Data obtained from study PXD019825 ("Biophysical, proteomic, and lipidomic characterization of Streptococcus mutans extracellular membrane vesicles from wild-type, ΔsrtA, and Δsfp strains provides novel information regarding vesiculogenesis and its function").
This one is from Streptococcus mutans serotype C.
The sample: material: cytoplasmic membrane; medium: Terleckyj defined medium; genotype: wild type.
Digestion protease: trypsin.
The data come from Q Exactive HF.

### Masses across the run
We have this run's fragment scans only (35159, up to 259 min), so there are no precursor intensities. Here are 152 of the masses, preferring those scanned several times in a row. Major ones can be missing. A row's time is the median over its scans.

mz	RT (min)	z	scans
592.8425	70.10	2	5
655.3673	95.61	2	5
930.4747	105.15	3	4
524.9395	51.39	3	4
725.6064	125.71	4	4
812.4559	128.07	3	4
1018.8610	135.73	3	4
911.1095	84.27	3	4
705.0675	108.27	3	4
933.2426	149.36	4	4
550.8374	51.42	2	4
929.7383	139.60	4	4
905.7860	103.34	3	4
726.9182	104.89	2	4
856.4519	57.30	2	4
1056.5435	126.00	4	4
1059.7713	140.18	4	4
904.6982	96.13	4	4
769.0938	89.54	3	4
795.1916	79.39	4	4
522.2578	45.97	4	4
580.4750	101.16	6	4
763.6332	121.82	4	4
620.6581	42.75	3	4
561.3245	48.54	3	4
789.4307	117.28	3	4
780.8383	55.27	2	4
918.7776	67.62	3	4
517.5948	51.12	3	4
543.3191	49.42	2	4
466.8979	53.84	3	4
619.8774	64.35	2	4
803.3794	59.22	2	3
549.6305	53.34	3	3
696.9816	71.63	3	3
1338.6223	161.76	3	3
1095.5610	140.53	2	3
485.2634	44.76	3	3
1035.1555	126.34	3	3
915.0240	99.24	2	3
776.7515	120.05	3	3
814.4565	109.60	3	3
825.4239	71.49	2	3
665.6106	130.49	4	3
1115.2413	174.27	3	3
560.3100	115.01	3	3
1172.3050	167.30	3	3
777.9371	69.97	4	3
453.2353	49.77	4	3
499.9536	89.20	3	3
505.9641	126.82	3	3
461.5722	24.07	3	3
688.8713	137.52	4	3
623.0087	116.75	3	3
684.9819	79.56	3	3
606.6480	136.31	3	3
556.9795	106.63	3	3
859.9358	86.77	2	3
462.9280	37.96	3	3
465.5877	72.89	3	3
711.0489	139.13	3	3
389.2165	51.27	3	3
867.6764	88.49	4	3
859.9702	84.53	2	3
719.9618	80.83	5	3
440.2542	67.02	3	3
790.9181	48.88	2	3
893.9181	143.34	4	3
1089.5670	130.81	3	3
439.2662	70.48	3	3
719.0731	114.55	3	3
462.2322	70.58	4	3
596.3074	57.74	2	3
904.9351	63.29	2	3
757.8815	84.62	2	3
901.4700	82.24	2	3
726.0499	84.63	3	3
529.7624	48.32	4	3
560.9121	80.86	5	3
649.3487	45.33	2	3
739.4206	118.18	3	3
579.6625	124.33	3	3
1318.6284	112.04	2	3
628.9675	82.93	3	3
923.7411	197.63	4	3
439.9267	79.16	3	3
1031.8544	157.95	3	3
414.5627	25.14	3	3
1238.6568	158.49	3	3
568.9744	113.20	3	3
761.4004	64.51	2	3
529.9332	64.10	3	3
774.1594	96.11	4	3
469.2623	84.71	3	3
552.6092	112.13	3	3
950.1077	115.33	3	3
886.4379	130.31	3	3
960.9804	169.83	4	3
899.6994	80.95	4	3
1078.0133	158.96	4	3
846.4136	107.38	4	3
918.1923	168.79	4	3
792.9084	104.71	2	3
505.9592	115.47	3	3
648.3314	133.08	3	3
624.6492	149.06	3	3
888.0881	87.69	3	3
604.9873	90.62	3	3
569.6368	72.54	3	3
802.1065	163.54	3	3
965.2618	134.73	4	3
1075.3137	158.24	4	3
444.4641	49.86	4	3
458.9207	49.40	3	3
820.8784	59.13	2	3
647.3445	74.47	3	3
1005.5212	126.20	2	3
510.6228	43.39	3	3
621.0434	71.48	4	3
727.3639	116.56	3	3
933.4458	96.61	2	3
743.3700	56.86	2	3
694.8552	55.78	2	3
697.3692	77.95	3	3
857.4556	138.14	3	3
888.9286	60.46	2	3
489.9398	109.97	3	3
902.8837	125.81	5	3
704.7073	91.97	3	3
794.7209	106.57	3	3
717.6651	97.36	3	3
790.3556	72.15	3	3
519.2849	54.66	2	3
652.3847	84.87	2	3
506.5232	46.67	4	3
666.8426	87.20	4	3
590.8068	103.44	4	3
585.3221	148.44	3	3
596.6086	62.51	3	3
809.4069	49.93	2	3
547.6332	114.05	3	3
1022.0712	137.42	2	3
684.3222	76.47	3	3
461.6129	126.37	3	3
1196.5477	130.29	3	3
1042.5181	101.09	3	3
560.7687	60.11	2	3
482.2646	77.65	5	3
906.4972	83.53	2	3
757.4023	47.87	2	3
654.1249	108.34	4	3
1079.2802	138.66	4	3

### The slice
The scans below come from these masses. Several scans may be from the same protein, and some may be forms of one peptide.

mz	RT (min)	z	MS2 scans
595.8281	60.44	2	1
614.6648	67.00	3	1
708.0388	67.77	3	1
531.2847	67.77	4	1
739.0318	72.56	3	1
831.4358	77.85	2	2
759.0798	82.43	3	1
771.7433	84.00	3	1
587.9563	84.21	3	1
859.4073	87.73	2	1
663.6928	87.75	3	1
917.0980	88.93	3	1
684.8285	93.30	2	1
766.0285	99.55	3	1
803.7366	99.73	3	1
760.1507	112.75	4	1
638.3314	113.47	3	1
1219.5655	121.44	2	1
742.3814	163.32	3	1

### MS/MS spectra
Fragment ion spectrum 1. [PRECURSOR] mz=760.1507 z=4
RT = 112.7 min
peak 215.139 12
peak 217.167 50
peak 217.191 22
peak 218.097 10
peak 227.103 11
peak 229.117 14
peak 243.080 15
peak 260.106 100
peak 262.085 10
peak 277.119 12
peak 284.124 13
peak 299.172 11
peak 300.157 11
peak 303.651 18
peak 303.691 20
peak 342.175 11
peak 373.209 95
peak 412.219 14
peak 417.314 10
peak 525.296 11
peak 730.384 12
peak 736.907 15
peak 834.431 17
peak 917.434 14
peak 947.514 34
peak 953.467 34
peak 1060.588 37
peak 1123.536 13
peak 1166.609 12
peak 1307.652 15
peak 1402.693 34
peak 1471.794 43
Best candidate: MQITQGMDGHGILIAPADKIINSFLPEK, 0.60
Explained peaks: {"y3": 373.209, "y7": 834.431, "y8": 947.514, "y9": 1060.588, "y13": 1471.794, "b2": 260.106, "b2-NH3": 243.080, "IT internal": 215.139, "PE internal": 227.103, "PAD internal": 284.124, "PADK internal": 412.219, "PADKI internal": 525.296}

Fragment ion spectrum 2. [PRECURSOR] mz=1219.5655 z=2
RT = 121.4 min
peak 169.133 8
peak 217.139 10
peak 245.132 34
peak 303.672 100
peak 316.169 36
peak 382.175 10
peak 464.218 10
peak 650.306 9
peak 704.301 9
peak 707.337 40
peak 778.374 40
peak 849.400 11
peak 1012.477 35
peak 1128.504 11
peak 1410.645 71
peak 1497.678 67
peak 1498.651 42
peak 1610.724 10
Best candidate: LMAYFSNISPWDYAAGSVMGEK at M+1, 0.98
Explained peaks: {"y4": 464.218, "y6": 650.306, "y7": 707.337, "y8": 778.374, "y9": 849.400, "y10": 1012.477, "y13": 1410.645, "y14": 1497.678, "y15": 1610.724, "b2": 245.132, "b3": 316.169, "a2": 217.139, "AYF internal": 382.175, "PWDYAA internal": 704.301}

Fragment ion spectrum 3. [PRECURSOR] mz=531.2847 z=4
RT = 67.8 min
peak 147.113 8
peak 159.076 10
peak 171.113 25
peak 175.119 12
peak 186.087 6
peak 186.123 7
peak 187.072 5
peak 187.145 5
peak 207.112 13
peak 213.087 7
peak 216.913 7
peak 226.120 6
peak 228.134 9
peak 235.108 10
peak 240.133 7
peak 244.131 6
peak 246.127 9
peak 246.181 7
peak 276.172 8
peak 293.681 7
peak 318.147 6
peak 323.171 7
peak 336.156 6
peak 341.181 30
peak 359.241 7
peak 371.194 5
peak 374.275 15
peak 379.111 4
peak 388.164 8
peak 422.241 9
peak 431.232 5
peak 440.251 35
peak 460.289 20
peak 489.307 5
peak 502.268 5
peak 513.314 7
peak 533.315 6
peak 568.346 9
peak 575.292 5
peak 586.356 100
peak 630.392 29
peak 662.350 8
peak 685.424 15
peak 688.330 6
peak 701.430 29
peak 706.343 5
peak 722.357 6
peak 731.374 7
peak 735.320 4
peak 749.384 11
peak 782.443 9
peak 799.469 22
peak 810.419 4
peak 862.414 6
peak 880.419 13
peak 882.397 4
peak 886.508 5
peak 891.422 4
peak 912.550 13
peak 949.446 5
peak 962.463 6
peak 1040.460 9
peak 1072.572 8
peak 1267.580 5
Best candidate: GLSAFKVESMC[+57.0215]LNVPDKVK, 0.90
Explained peaks: {"y1": 147.113, "y2": 246.181, "y3": 374.275, "y4": 489.307, "y5": 586.356, "y5^2": 293.681, "y6": 685.424, "y7": 799.469, "y8": 912.550, "y9": 1072.572, "b2": 171.113, "y5-H2O": 568.346, "y7-NH3": 782.443, "b3-H2O": 240.133, "PDK internal": 341.181, "SMC[+57.0215] internal": 379.111, "C[+57.0215]LN internal": 388.164, "VPDK internal": 440.251}

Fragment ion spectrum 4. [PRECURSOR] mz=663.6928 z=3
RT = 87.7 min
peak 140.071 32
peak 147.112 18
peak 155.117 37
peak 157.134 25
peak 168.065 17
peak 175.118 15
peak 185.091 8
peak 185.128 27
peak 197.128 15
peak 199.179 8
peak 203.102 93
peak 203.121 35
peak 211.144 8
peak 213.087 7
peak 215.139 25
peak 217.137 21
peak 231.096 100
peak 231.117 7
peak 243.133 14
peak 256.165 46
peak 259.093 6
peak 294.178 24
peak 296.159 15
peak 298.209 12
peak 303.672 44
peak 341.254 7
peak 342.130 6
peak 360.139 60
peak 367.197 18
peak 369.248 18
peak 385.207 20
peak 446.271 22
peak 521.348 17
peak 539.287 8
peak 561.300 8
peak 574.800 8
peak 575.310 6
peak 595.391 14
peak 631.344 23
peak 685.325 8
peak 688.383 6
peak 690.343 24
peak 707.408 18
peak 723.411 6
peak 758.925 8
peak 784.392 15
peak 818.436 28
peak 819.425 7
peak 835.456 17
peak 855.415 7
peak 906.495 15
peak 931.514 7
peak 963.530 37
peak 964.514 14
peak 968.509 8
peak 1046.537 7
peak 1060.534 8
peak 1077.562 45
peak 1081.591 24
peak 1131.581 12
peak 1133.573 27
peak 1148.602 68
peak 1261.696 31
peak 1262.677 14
Best candidate: TEEIAALLANGAQADKVFK, 0.99
Explained peaks: {"y1": 147.112, "y2": 294.178, "y3^2": 197.128, "y4": 521.348, "y6": 707.408, "y7": 835.456, "y8": 906.495, "y9": 963.530, "y10": 1077.562, "y10^2": 539.287, "y11": 1148.602, "y11^2": 574.800, "y12": 1261.696, "y12^2": 631.344, "y14^2": 723.411, "y15^2": 758.925, "b2": 231.096, "b3": 360.139, "y7-NH3": 818.436, "y10-NH3": 1060.534, "y11-NH3": 1131.581, "b2-H2O": 213.087, "b3-H2O": 342.130, "a2": 203.102, "IA-CO internal": 157.134, "IA internal": 185.128, "EI-CO internal": 215.139, "EI internal": 243.133, "IAA internal": 256.165, "EE internal": 259.093, "ALL internal": 298.209, "IAAL internal": 369.248, "EIAA internal": 385.207}
Probably mixed in: VMVAAHMDEVGFMVSDIKEDGTLR [z=4] - y1 175.118, b2 231.117, y4 446.271, y5 561.300, y6 690.343, y8 931.514, y10 1133.573

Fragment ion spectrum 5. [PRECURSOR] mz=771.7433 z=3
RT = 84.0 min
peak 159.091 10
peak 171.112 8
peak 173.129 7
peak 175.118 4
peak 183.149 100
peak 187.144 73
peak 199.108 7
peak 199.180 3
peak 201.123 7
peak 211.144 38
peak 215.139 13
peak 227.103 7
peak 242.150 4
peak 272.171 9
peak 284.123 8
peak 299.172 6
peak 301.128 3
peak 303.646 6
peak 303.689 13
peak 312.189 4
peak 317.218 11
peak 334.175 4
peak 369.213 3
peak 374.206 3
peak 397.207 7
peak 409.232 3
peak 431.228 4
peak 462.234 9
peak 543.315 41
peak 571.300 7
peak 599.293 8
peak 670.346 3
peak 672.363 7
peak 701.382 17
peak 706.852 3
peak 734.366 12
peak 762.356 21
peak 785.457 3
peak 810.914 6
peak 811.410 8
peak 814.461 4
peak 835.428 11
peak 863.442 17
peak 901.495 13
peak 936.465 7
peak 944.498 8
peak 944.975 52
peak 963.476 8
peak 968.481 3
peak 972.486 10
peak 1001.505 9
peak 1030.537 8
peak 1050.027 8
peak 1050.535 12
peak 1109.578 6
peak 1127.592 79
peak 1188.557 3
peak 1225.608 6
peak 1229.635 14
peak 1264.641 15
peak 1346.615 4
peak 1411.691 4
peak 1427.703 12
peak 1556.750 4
Best candidate: TLPIYGLQYHPESIGTPEGLK, 0.99
Explained peaks: {"y3": 317.218, "y5": 543.315, "y7": 701.382, "y8": 814.461, "y9": 901.495, "y10": 1030.537, "y11": 1127.592, "y12": 1264.641, "y13": 1427.703, "y16^2": 863.442, "y17^2": 944.975, "y18^2": 1001.505, "y19^2": 1050.027, "b2": 215.139, "b3": 312.189, "b12^2": 706.852, "b15^2": 835.428, "y11-H2O": 1109.578, "y17-NH3^2": 936.465, "a2": 187.144, "GL internal": 171.112, "SI-CO internal": 173.129, "LP-CO internal": 183.149, "TP internal": 199.108, "SI internal": 201.123, "LP internal": 211.144, "PE internal": 227.103, "LQ internal": 242.150, "PEG internal": 284.123, "GLQ internal": 299.172, "YH internal": 301.128, "IYG internal": 334.175, "IGTP internal": 369.213, "PIY internal": 374.206, "PEGL internal": 397.207, "PIYG internal": 431.228, "YGLQ internal": 462.234, "y19^2 isotope": 1050.535}

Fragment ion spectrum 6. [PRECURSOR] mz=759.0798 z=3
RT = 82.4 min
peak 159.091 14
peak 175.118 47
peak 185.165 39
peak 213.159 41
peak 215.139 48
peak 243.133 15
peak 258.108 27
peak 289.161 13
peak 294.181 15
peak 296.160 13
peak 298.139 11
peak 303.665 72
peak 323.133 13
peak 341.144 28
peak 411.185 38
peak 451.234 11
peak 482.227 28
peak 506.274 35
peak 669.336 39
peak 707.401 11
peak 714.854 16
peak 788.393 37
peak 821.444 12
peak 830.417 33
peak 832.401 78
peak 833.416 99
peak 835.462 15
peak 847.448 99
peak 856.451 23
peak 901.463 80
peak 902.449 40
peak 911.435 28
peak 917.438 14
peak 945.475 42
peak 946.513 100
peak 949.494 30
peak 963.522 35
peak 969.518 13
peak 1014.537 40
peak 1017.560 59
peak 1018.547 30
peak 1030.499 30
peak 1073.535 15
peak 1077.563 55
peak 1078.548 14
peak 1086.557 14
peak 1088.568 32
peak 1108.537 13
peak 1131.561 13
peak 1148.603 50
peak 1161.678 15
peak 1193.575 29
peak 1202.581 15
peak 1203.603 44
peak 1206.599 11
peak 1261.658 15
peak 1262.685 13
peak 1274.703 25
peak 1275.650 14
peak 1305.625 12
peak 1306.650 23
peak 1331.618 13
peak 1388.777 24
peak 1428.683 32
Relative to scan 4, the neutral mass is about 286.16 Da heavier. Recurring here: that scan's y2, y6, y7, y9, y10 and y11.
Best candidate: ASKTEEIAALLANGAQADKVFK, 0.90
Explained peaks: {"y2": 294.181, "y6": 707.401, "y7": 835.462, "y9": 963.522, "y10": 1077.563, "y11": 1148.603, "b8": 830.417, "b9": 901.463, "b9^2": 451.234, "b10": 1014.537, "y11-NH3": 1131.561}
Probably mixed in: VSEEQLYYIMSR [z=2] - y1 175.118, y4 506.274, y5 669.336, y6 832.401, y8 1073.535, y9 1202.581, y10 1331.618

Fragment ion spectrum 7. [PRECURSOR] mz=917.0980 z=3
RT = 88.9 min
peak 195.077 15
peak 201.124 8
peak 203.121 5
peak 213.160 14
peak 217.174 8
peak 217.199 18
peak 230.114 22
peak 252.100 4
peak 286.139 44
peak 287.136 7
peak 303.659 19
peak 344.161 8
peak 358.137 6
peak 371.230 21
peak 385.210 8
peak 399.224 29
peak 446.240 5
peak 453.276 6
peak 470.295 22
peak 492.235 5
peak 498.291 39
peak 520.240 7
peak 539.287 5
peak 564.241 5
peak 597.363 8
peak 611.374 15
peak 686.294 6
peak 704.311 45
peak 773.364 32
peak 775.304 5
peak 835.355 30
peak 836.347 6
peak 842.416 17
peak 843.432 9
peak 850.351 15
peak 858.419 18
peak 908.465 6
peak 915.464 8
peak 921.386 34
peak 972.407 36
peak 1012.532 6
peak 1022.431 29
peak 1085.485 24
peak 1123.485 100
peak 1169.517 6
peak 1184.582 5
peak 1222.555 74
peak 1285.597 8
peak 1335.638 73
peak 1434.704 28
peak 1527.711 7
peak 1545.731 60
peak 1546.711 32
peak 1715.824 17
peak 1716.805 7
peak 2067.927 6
Best candidate: TQGNYNNEIGLPYTVLHMPDDTEK, 0.99
Explained peaks: {"y4": 492.235, "y6": 704.311, "y7": 835.355, "y8": 972.407, "y9": 1085.485, "y10": 1184.582, "y11": 1285.597, "y13": 1545.731, "y13^2": 773.364, "y15": 1715.824, "y15^2": 858.419, "b2": 230.114, "b3": 287.136, "b5": 564.241, "b8": 921.386, "y6-H2O": 686.294, "y13-H2O": 1527.711, "b7-NH3": 775.304, "NNE internal": 358.137}

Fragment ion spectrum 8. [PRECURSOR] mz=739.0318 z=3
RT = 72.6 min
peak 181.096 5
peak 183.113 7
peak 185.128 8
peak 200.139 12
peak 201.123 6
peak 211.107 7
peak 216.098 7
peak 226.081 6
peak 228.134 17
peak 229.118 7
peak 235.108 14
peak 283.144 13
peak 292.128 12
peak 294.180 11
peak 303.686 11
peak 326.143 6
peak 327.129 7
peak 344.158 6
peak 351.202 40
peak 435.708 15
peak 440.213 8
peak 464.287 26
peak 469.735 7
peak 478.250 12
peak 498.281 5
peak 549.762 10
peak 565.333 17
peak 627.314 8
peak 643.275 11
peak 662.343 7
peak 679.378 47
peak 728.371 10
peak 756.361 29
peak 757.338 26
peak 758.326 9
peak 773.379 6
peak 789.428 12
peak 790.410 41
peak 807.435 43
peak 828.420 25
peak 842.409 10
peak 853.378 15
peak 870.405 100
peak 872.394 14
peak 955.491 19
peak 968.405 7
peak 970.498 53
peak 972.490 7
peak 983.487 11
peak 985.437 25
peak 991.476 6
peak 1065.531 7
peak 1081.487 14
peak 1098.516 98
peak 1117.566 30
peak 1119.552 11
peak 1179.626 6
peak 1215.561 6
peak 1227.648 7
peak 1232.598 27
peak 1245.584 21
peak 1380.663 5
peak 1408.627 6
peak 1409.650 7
Best candidate: INNREENIDFYQNTLGFK, 0.99
Explained peaks: {"y2": 294.180, "y3": 351.202, "y4": 464.287, "y5": 565.333, "y6": 679.378, "y7": 807.435, "y8": 970.498, "y9": 1117.566, "y10": 1232.598, "b2": 228.134, "b4": 498.281, "b5": 627.314, "b6": 756.361, "b7": 870.405, "b7^2": 435.708, "b8": 983.487, "b9": 1098.516, "b9^2": 549.762, "b10": 1245.584, "y6-NH3": 662.343, "y7-H2O": 789.428, "y7-NH3": 790.410, "y10-NH3": 1215.561, "b2-NH3": 211.107, "b7-NH3": 853.378, "b9-NH3": 1081.487, "a2": 200.139, "a6": 728.371, "a7": 842.409, "a8": 955.491, "ID-CO internal": 201.123, "NT internal": 216.098, "ID internal": 229.118, "YQ internal": 292.128, "QNT-H2O internal": 326.143, "QNT internal": 344.158}

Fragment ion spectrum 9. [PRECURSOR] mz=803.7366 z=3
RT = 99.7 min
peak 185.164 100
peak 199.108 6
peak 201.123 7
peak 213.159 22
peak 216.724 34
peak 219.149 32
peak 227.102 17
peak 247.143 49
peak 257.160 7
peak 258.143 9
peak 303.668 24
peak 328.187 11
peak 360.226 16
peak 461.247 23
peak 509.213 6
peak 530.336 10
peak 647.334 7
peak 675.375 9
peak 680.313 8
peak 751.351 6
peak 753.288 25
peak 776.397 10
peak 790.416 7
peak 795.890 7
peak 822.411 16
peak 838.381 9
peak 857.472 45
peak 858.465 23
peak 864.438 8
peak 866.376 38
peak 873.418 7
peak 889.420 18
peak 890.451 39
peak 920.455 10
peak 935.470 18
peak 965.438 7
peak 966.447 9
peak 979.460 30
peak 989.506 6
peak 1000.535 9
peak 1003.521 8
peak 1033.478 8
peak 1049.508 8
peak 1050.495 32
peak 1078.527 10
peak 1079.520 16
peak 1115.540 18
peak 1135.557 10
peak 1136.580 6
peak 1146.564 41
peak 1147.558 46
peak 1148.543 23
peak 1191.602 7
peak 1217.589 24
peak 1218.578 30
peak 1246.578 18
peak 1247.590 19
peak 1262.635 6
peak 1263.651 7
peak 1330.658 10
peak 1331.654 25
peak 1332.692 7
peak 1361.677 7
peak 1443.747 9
Best candidate: no reliable match

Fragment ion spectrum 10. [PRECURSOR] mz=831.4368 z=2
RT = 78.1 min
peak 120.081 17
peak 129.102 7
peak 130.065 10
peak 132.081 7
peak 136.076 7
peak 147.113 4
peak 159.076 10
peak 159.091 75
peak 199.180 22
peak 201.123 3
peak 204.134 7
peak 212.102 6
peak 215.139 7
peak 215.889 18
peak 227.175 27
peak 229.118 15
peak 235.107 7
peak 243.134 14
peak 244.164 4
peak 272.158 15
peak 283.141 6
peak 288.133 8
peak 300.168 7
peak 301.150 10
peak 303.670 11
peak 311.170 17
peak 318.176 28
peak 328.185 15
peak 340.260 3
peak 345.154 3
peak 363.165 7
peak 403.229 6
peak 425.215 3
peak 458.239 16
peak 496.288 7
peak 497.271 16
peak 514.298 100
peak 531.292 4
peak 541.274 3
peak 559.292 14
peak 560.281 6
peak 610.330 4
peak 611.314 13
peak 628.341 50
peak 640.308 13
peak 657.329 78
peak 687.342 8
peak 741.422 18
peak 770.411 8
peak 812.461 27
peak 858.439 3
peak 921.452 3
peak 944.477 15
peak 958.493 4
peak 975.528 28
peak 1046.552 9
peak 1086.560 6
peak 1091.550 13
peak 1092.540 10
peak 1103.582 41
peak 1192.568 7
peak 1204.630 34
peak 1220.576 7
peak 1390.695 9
Best candidate: unknown

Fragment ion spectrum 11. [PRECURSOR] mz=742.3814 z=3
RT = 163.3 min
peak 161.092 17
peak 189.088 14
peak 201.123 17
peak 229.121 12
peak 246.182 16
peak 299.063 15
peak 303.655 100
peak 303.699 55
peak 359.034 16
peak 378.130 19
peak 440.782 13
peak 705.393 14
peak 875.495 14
Best candidate: STFDDLVTDLDKAVQSLMVK, 0.60
Explained peaks: {"y2": 246.182, "y6": 705.393, "y8": 875.495, "b2": 189.088, "a2": 161.092, "FDD internal": 378.130}

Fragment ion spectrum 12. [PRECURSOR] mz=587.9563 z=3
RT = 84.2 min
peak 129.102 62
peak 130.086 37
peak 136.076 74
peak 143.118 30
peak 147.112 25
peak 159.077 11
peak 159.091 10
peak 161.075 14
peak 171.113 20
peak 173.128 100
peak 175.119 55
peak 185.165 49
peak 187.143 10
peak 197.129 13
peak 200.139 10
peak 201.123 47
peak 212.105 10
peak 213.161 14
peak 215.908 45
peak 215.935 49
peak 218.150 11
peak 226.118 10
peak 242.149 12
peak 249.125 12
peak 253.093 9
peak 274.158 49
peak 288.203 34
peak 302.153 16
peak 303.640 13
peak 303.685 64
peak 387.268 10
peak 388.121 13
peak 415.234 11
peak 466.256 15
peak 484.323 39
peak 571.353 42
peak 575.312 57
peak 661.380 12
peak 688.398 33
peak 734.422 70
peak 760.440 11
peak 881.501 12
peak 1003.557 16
Best candidate: TVFEQM[+15.9949]EFYSPVLR, 0.99
Explained peaks: {"y1": 175.119, "y2": 288.203, "y3": 387.268, "y4": 484.323, "y5": 571.353, "y6": 734.422, "y7": 881.501, "b2": 201.123, "a2": 173.128, "imm Y": 136.076}

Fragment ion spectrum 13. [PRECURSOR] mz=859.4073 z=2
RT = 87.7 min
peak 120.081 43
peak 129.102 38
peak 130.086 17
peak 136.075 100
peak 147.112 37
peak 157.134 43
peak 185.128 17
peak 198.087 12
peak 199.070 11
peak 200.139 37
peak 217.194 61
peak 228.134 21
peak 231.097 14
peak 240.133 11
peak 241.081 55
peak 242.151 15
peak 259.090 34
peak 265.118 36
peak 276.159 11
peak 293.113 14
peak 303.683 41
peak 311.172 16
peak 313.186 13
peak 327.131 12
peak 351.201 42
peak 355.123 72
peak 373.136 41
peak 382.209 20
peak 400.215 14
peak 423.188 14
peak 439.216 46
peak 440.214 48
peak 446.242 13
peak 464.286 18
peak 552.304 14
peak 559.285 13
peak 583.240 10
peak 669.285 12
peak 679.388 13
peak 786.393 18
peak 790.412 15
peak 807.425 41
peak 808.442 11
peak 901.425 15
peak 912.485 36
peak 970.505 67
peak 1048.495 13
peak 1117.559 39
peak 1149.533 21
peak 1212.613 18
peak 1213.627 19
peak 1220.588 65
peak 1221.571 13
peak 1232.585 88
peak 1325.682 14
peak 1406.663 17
Against scan 8, the neutral mass is about 497.27 Da lighter. Recurring here: scan 8's y3, y4, y6, y7, y8, y9 and y10. Moved by the same mass: scan 8's b6 to 259.090 (b2 here), b7 to 373.136 (b3 here).
Best candidate: EENIDFYQNTLGFK, 0.99
Explained peaks: {"y1": 147.112, "y3": 351.201, "y4": 464.286, "y6": 679.388, "y7": 807.425, "y8": 970.505, "y9": 1117.559, "y9^2": 559.285, "y10": 1232.585, "b2": 259.090, "b3": 373.136, "y1-H2O": 129.102, "y1-NH3": 130.086, "y7-NH3": 790.412, "b2-H2O": 241.081, "b3-H2O": 355.123, "b5-H2O": 583.240, "a2": 231.097, "NI-CO internal": 200.139, "NI internal": 228.134, "imm F": 120.081, "imm Y": 136.075}
Probably mixed in: ALQSVATFDAYIYEK [z=2] - b2 185.128, b3 313.186, b4 400.215, y3 439.216, y4 552.304, y7 901.425, y8 1048.495

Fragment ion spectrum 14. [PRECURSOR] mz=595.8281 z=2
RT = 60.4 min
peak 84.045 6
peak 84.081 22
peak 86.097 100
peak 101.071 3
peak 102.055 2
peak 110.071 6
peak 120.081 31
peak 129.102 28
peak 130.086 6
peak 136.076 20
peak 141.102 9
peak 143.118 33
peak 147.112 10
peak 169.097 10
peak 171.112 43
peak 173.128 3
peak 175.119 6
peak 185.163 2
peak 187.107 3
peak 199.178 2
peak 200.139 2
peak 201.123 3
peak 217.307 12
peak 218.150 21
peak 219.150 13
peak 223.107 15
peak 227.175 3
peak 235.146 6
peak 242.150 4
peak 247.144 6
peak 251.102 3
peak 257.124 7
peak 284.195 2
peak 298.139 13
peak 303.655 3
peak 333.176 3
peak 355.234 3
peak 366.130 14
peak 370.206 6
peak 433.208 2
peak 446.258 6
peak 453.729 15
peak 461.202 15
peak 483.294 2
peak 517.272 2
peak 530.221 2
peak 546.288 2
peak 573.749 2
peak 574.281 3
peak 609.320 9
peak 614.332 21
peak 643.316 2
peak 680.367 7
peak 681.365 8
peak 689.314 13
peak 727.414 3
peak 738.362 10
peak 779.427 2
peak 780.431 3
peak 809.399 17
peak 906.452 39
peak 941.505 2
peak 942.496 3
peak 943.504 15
Best candidate: AVIPAEYLDAK at M+1, 0.90
Explained peaks: {"y1": 147.112, "y2": 218.150, "y3": 333.176, "y4": 446.258, "y5": 609.320, "y6": 738.362, "y7": 809.399, "y8": 906.452, "y8^2": 453.729, "b2": 171.112, "b3": 284.195, "y1-H2O": 129.102, "y1-NH3": 130.086, "y2-H2O": 200.139, "y2-NH3": 201.123, "a2": 143.118, "PA-CO internal": 141.102, "PA internal": 169.097, "PAE internal": 298.139, "PAEY internal": 461.202, "PAEYL internal": 574.281, "PAEYLD internal": 689.314, "imm E-H2O": 84.045, "imm K-NH3": 84.081, "imm L/I": 86.097, "imm E": 102.055, "imm Y": 136.076}

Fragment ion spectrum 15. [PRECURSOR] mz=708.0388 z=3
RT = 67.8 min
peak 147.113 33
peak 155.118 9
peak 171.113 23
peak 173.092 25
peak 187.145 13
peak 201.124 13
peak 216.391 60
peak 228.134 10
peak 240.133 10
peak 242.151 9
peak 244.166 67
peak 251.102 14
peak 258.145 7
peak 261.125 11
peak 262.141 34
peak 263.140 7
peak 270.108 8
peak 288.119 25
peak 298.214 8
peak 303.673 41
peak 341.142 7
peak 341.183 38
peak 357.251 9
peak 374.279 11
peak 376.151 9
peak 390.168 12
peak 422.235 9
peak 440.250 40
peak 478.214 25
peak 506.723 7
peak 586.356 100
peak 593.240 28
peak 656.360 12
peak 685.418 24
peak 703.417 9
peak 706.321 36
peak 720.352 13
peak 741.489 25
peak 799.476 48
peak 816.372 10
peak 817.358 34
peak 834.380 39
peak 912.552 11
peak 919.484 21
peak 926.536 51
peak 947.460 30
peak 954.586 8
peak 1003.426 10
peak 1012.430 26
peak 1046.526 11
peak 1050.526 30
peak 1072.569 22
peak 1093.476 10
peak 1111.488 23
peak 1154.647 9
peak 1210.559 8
Same neutral mass as scan 3, in a different charge state and at about the same time. Recurring here: scan 3's b2, y1, y3, y5, y6, y7, y8 and y9.
Best candidate: GLSAFKVESMC[+57.0215]LNVPDKVK, 0.99
Explained peaks: {"y1": 147.113, "y3": 374.279, "y5": 586.356, "y6": 685.418, "y7": 799.476, "y8": 912.552, "y9": 1072.569, "b2": 171.113, "b3": 258.145, "b7": 703.417, "b9": 919.484, "b10": 1050.526, "b11": 1210.559, "y3-NH3": 357.251, "b3-H2O": 240.133, "PDK internal": 341.183, "VPDK internal": 440.250}

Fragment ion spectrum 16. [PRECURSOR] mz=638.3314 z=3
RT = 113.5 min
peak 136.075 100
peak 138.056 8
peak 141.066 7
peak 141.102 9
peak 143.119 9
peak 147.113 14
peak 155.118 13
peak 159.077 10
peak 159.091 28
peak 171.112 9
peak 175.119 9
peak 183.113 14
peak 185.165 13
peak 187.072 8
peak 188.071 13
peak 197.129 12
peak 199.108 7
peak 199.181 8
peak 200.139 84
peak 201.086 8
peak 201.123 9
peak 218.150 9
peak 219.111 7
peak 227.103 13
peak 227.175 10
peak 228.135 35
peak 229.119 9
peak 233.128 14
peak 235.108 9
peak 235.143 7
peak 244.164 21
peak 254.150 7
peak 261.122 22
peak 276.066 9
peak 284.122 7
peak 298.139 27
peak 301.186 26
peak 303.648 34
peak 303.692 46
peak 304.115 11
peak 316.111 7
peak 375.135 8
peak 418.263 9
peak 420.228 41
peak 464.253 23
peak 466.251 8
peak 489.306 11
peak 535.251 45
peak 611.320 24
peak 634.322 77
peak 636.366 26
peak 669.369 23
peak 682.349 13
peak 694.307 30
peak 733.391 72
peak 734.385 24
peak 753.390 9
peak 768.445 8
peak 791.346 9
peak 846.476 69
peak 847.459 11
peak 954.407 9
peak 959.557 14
Best candidate: NITSDYPYILVVDC[+57.0215]LK, 0.99
Explained peaks: {"y1": 147.113, "y3": 420.228, "y4": 535.251, "y5": 634.322, "y6": 733.391, "y7": 846.476, "y8": 959.557, "b2": 228.135, "b6": 694.307, "b7": 791.346, "b8": 954.407, "a2": 200.139, "a3": 301.186, "IL-CO internal": 199.181, "IL internal": 227.175, "YP-CO internal": 233.128, "YP internal": 261.122, "DC[+57.0215] internal": 276.066, "TSD internal": 304.115, "VDC[+57.0215] internal": 375.135, "YILV internal": 489.306, "imm Y": 136.075}

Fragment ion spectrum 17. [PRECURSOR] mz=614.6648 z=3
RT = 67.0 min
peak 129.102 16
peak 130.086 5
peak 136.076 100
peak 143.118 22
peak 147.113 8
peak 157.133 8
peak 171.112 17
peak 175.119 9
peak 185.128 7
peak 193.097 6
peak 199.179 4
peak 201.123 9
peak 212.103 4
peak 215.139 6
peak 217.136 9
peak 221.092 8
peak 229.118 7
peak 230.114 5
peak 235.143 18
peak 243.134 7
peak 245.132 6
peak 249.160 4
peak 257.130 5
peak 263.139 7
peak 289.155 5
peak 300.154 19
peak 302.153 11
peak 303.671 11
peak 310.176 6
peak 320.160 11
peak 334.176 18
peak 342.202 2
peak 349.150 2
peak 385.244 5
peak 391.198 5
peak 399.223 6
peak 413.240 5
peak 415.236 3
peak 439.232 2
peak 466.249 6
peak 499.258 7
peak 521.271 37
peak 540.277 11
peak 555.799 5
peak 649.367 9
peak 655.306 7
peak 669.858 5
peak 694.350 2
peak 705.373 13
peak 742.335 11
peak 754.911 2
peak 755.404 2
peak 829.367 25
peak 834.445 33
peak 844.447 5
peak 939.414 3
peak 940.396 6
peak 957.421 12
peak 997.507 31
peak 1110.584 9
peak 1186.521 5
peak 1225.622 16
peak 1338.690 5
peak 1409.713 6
Best candidate: LGYVALDLYGQKPNYK, 0.99
Explained peaks: {"y1": 147.113, "y2": 310.176, "y4": 521.271, "y5": 649.367, "y7": 834.445, "y8": 997.507, "y8^2": 499.258, "y9": 1110.584, "y9^2": 555.799, "y10": 1225.622, "y11^2": 669.858, "y12^2": 705.373, "y13^2": 754.911, "b2": 171.112, "b3": 334.176, "y1-H2O": 129.102, "y1-NH3": 130.086, "b4-H2O": 415.236, "a2": 143.118, "AL-CO internal": 157.133, "AL internal": 185.128, "GY-CO internal": 193.097, "LD-CO internal": 201.123, "PN internal": 212.103, "GY internal": 221.092, "LD internal": 229.118, "YV-CO internal": 235.143, "YV internal": 263.139, "ALD internal": 300.154, "GYV internal": 320.160, "LDL internal": 342.202, "YGQ internal": 349.150, "GYVA internal": 391.198, "VALD internal": 399.223, "ALDL internal": 413.240, "imm Y": 136.076}
Probably mixed in: GIMILETQQSSDTTYR [z=3] - y1 175.119, b3 302.153, y3 439.232, y4 540.277, y5 655.306, y6 742.335, y7 829.367, y8 957.421

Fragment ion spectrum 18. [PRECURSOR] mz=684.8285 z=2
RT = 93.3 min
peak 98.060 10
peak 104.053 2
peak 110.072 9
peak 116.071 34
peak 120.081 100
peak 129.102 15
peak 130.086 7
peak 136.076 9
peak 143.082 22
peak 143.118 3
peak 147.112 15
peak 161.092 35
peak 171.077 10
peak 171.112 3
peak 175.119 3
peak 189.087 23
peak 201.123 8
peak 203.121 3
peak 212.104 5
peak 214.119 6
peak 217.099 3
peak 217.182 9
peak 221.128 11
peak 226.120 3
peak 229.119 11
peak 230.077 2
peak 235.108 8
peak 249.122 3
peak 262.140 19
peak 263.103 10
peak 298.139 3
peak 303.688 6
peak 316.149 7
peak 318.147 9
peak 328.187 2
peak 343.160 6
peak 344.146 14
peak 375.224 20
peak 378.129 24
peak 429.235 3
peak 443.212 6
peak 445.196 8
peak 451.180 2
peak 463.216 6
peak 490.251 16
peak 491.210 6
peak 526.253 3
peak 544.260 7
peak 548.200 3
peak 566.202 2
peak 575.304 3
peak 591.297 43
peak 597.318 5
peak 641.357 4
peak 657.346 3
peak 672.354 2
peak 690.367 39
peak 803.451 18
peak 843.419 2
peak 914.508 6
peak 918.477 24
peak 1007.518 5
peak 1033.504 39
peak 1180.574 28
Best candidate: STFDDLVTDLDK, 0.99
Explained peaks: {"y1": 147.112, "y2": 262.140, "y3": 375.224, "y4": 490.251, "y5": 591.297, "y6": 690.367, "y7": 803.451, "y8": 918.477, "y9": 1033.504, "y10": 1180.574, "b2": 189.087, "b4": 451.180, "y1-H2O": 129.102, "y1-NH3": 130.086, "y6-H2O": 672.354, "b2-H2O": 171.077, "b3-H2O": 318.147, "b5-H2O": 548.200, "a2": 161.092, "VT internal": 201.123, "TF-CO internal": 221.128, "DL internal": 229.119, "FD-CO internal": 235.108, "TF internal": 249.122, "FD internal": 263.103, "VTD-H2O internal": 298.139, "VTD internal": 316.149, "DLV internal": 328.187, "DDL internal": 344.146, "FDD internal": 378.129, "DLVT internal": 429.235, "DDLV internal": 443.212, "TDLD internal": 445.196, "FDDL internal": 491.210, "imm F": 120.081}

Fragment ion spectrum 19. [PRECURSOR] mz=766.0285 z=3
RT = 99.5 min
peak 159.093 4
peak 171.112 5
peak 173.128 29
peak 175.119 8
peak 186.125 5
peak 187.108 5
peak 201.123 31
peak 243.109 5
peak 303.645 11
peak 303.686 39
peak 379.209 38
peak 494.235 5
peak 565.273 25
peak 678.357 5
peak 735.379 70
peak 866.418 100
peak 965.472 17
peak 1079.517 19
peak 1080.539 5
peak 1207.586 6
Best candidate: SLIGANNGMC[+57.0215]AQNVMGIADFGR, 0.99
Explained peaks: {"y1": 175.119, "y3": 379.209, "y4": 494.235, "y5": 565.273, "y6": 678.357, "y7": 735.379, "y8": 866.418, "y10": 1079.517, "y11": 1207.586, "b2": 201.123, "a2": 173.128, "IG internal": 171.112, "QN internal": 243.109}

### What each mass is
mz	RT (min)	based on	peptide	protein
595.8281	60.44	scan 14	AVIPAEYLDAK at M+1	metK
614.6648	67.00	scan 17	LGYVALDLYGQKPNYK	Inositol monophosphatase family protein (A0AAX1K3Q8)
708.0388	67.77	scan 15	GLSAFKVESMC[+57.0215]LNVPDKVK	CppA family protein (A0AAX1K0A5)
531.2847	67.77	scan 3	GLSAFKVESMC[+57.0215]LNVPDKVK	CppA family protein (A0AAX1K0A5)
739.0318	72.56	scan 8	INNREENIDFYQNTLGFK	CppA family protein (A0AAX1K0A5)
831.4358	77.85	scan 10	unlabelled	-
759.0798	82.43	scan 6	ASKTEEIAALLANGAQADKVFK	CppA family protein (A0AAX1K0A5)
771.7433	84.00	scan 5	TLPIYGLQYHPESIGTPEGLK	Aminodeoxychorismate/anthranilate synthase component II (A0AAX1K0T0)
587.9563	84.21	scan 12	TVFEQM[+15.9949]EFYSPVLR	CppA family protein (A0AAX1K0A5)
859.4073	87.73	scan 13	EENIDFYQNTLGFK	CppA family protein (A0AAX1K0A5)
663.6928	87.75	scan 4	TEEIAALLANGAQADKVFK	CppA family protein (A0AAX1K0A5)
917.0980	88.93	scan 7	TQGNYNNEIGLPYTVLHMPDDTEK	murF
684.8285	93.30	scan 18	STFDDLVTDLDK	Inositol monophosphatase family protein (A0AAX1K3Q8)
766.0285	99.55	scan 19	SLIGANNGMC[+57.0215]AQNVMGIADFGR	Inositol monophosphatase family protein (A0AAX1K3Q8)
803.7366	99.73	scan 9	unlabelled	-
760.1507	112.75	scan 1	MQITQGMDGHGILIAPADKIINSFLPEK (uncertain)	murF, if the peptide is right
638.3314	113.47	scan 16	NITSDYPYILVVDC[+57.0215]LK	murF
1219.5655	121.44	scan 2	LMAYFSNISPWDYAAGSVMGEK at M+1	Inositol monophosphatase family protein (A0AAX1K3Q8)
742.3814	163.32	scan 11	STFDDLVTDLDKAVQSLMVK (uncertain)	Inositol monophosphatase family protein (A0AAX1K3Q8), if the peptide is right

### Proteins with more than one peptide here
- Scans 2, 17, 18 and 19: 4 peptides of Inositol monophosphatase family protein (IGS65_002575, A0AAX1K3Q8). These scans cover residues 33-44, 150-171 and 194-231 of its 252 residues. Scan 11 may belong here too.
- Scans 3, 4, 6, 8, 12, 13 and 15: 6 peptides of CppA family protein (IGS65_005875, A0AAX1K0A5). These scans cover residues 2-33, 80-101 and 145-163 of its 252 residues.
- Scans 7 and 16: 2 peptides of UDP-N-acetylmuramoyl-tripeptide--D-alanyl-D-alanine ligase (murF, Q8DV96). These scans cover residues 71-86 and 132-155 of its 452 residues. Scan 1 may belong here too.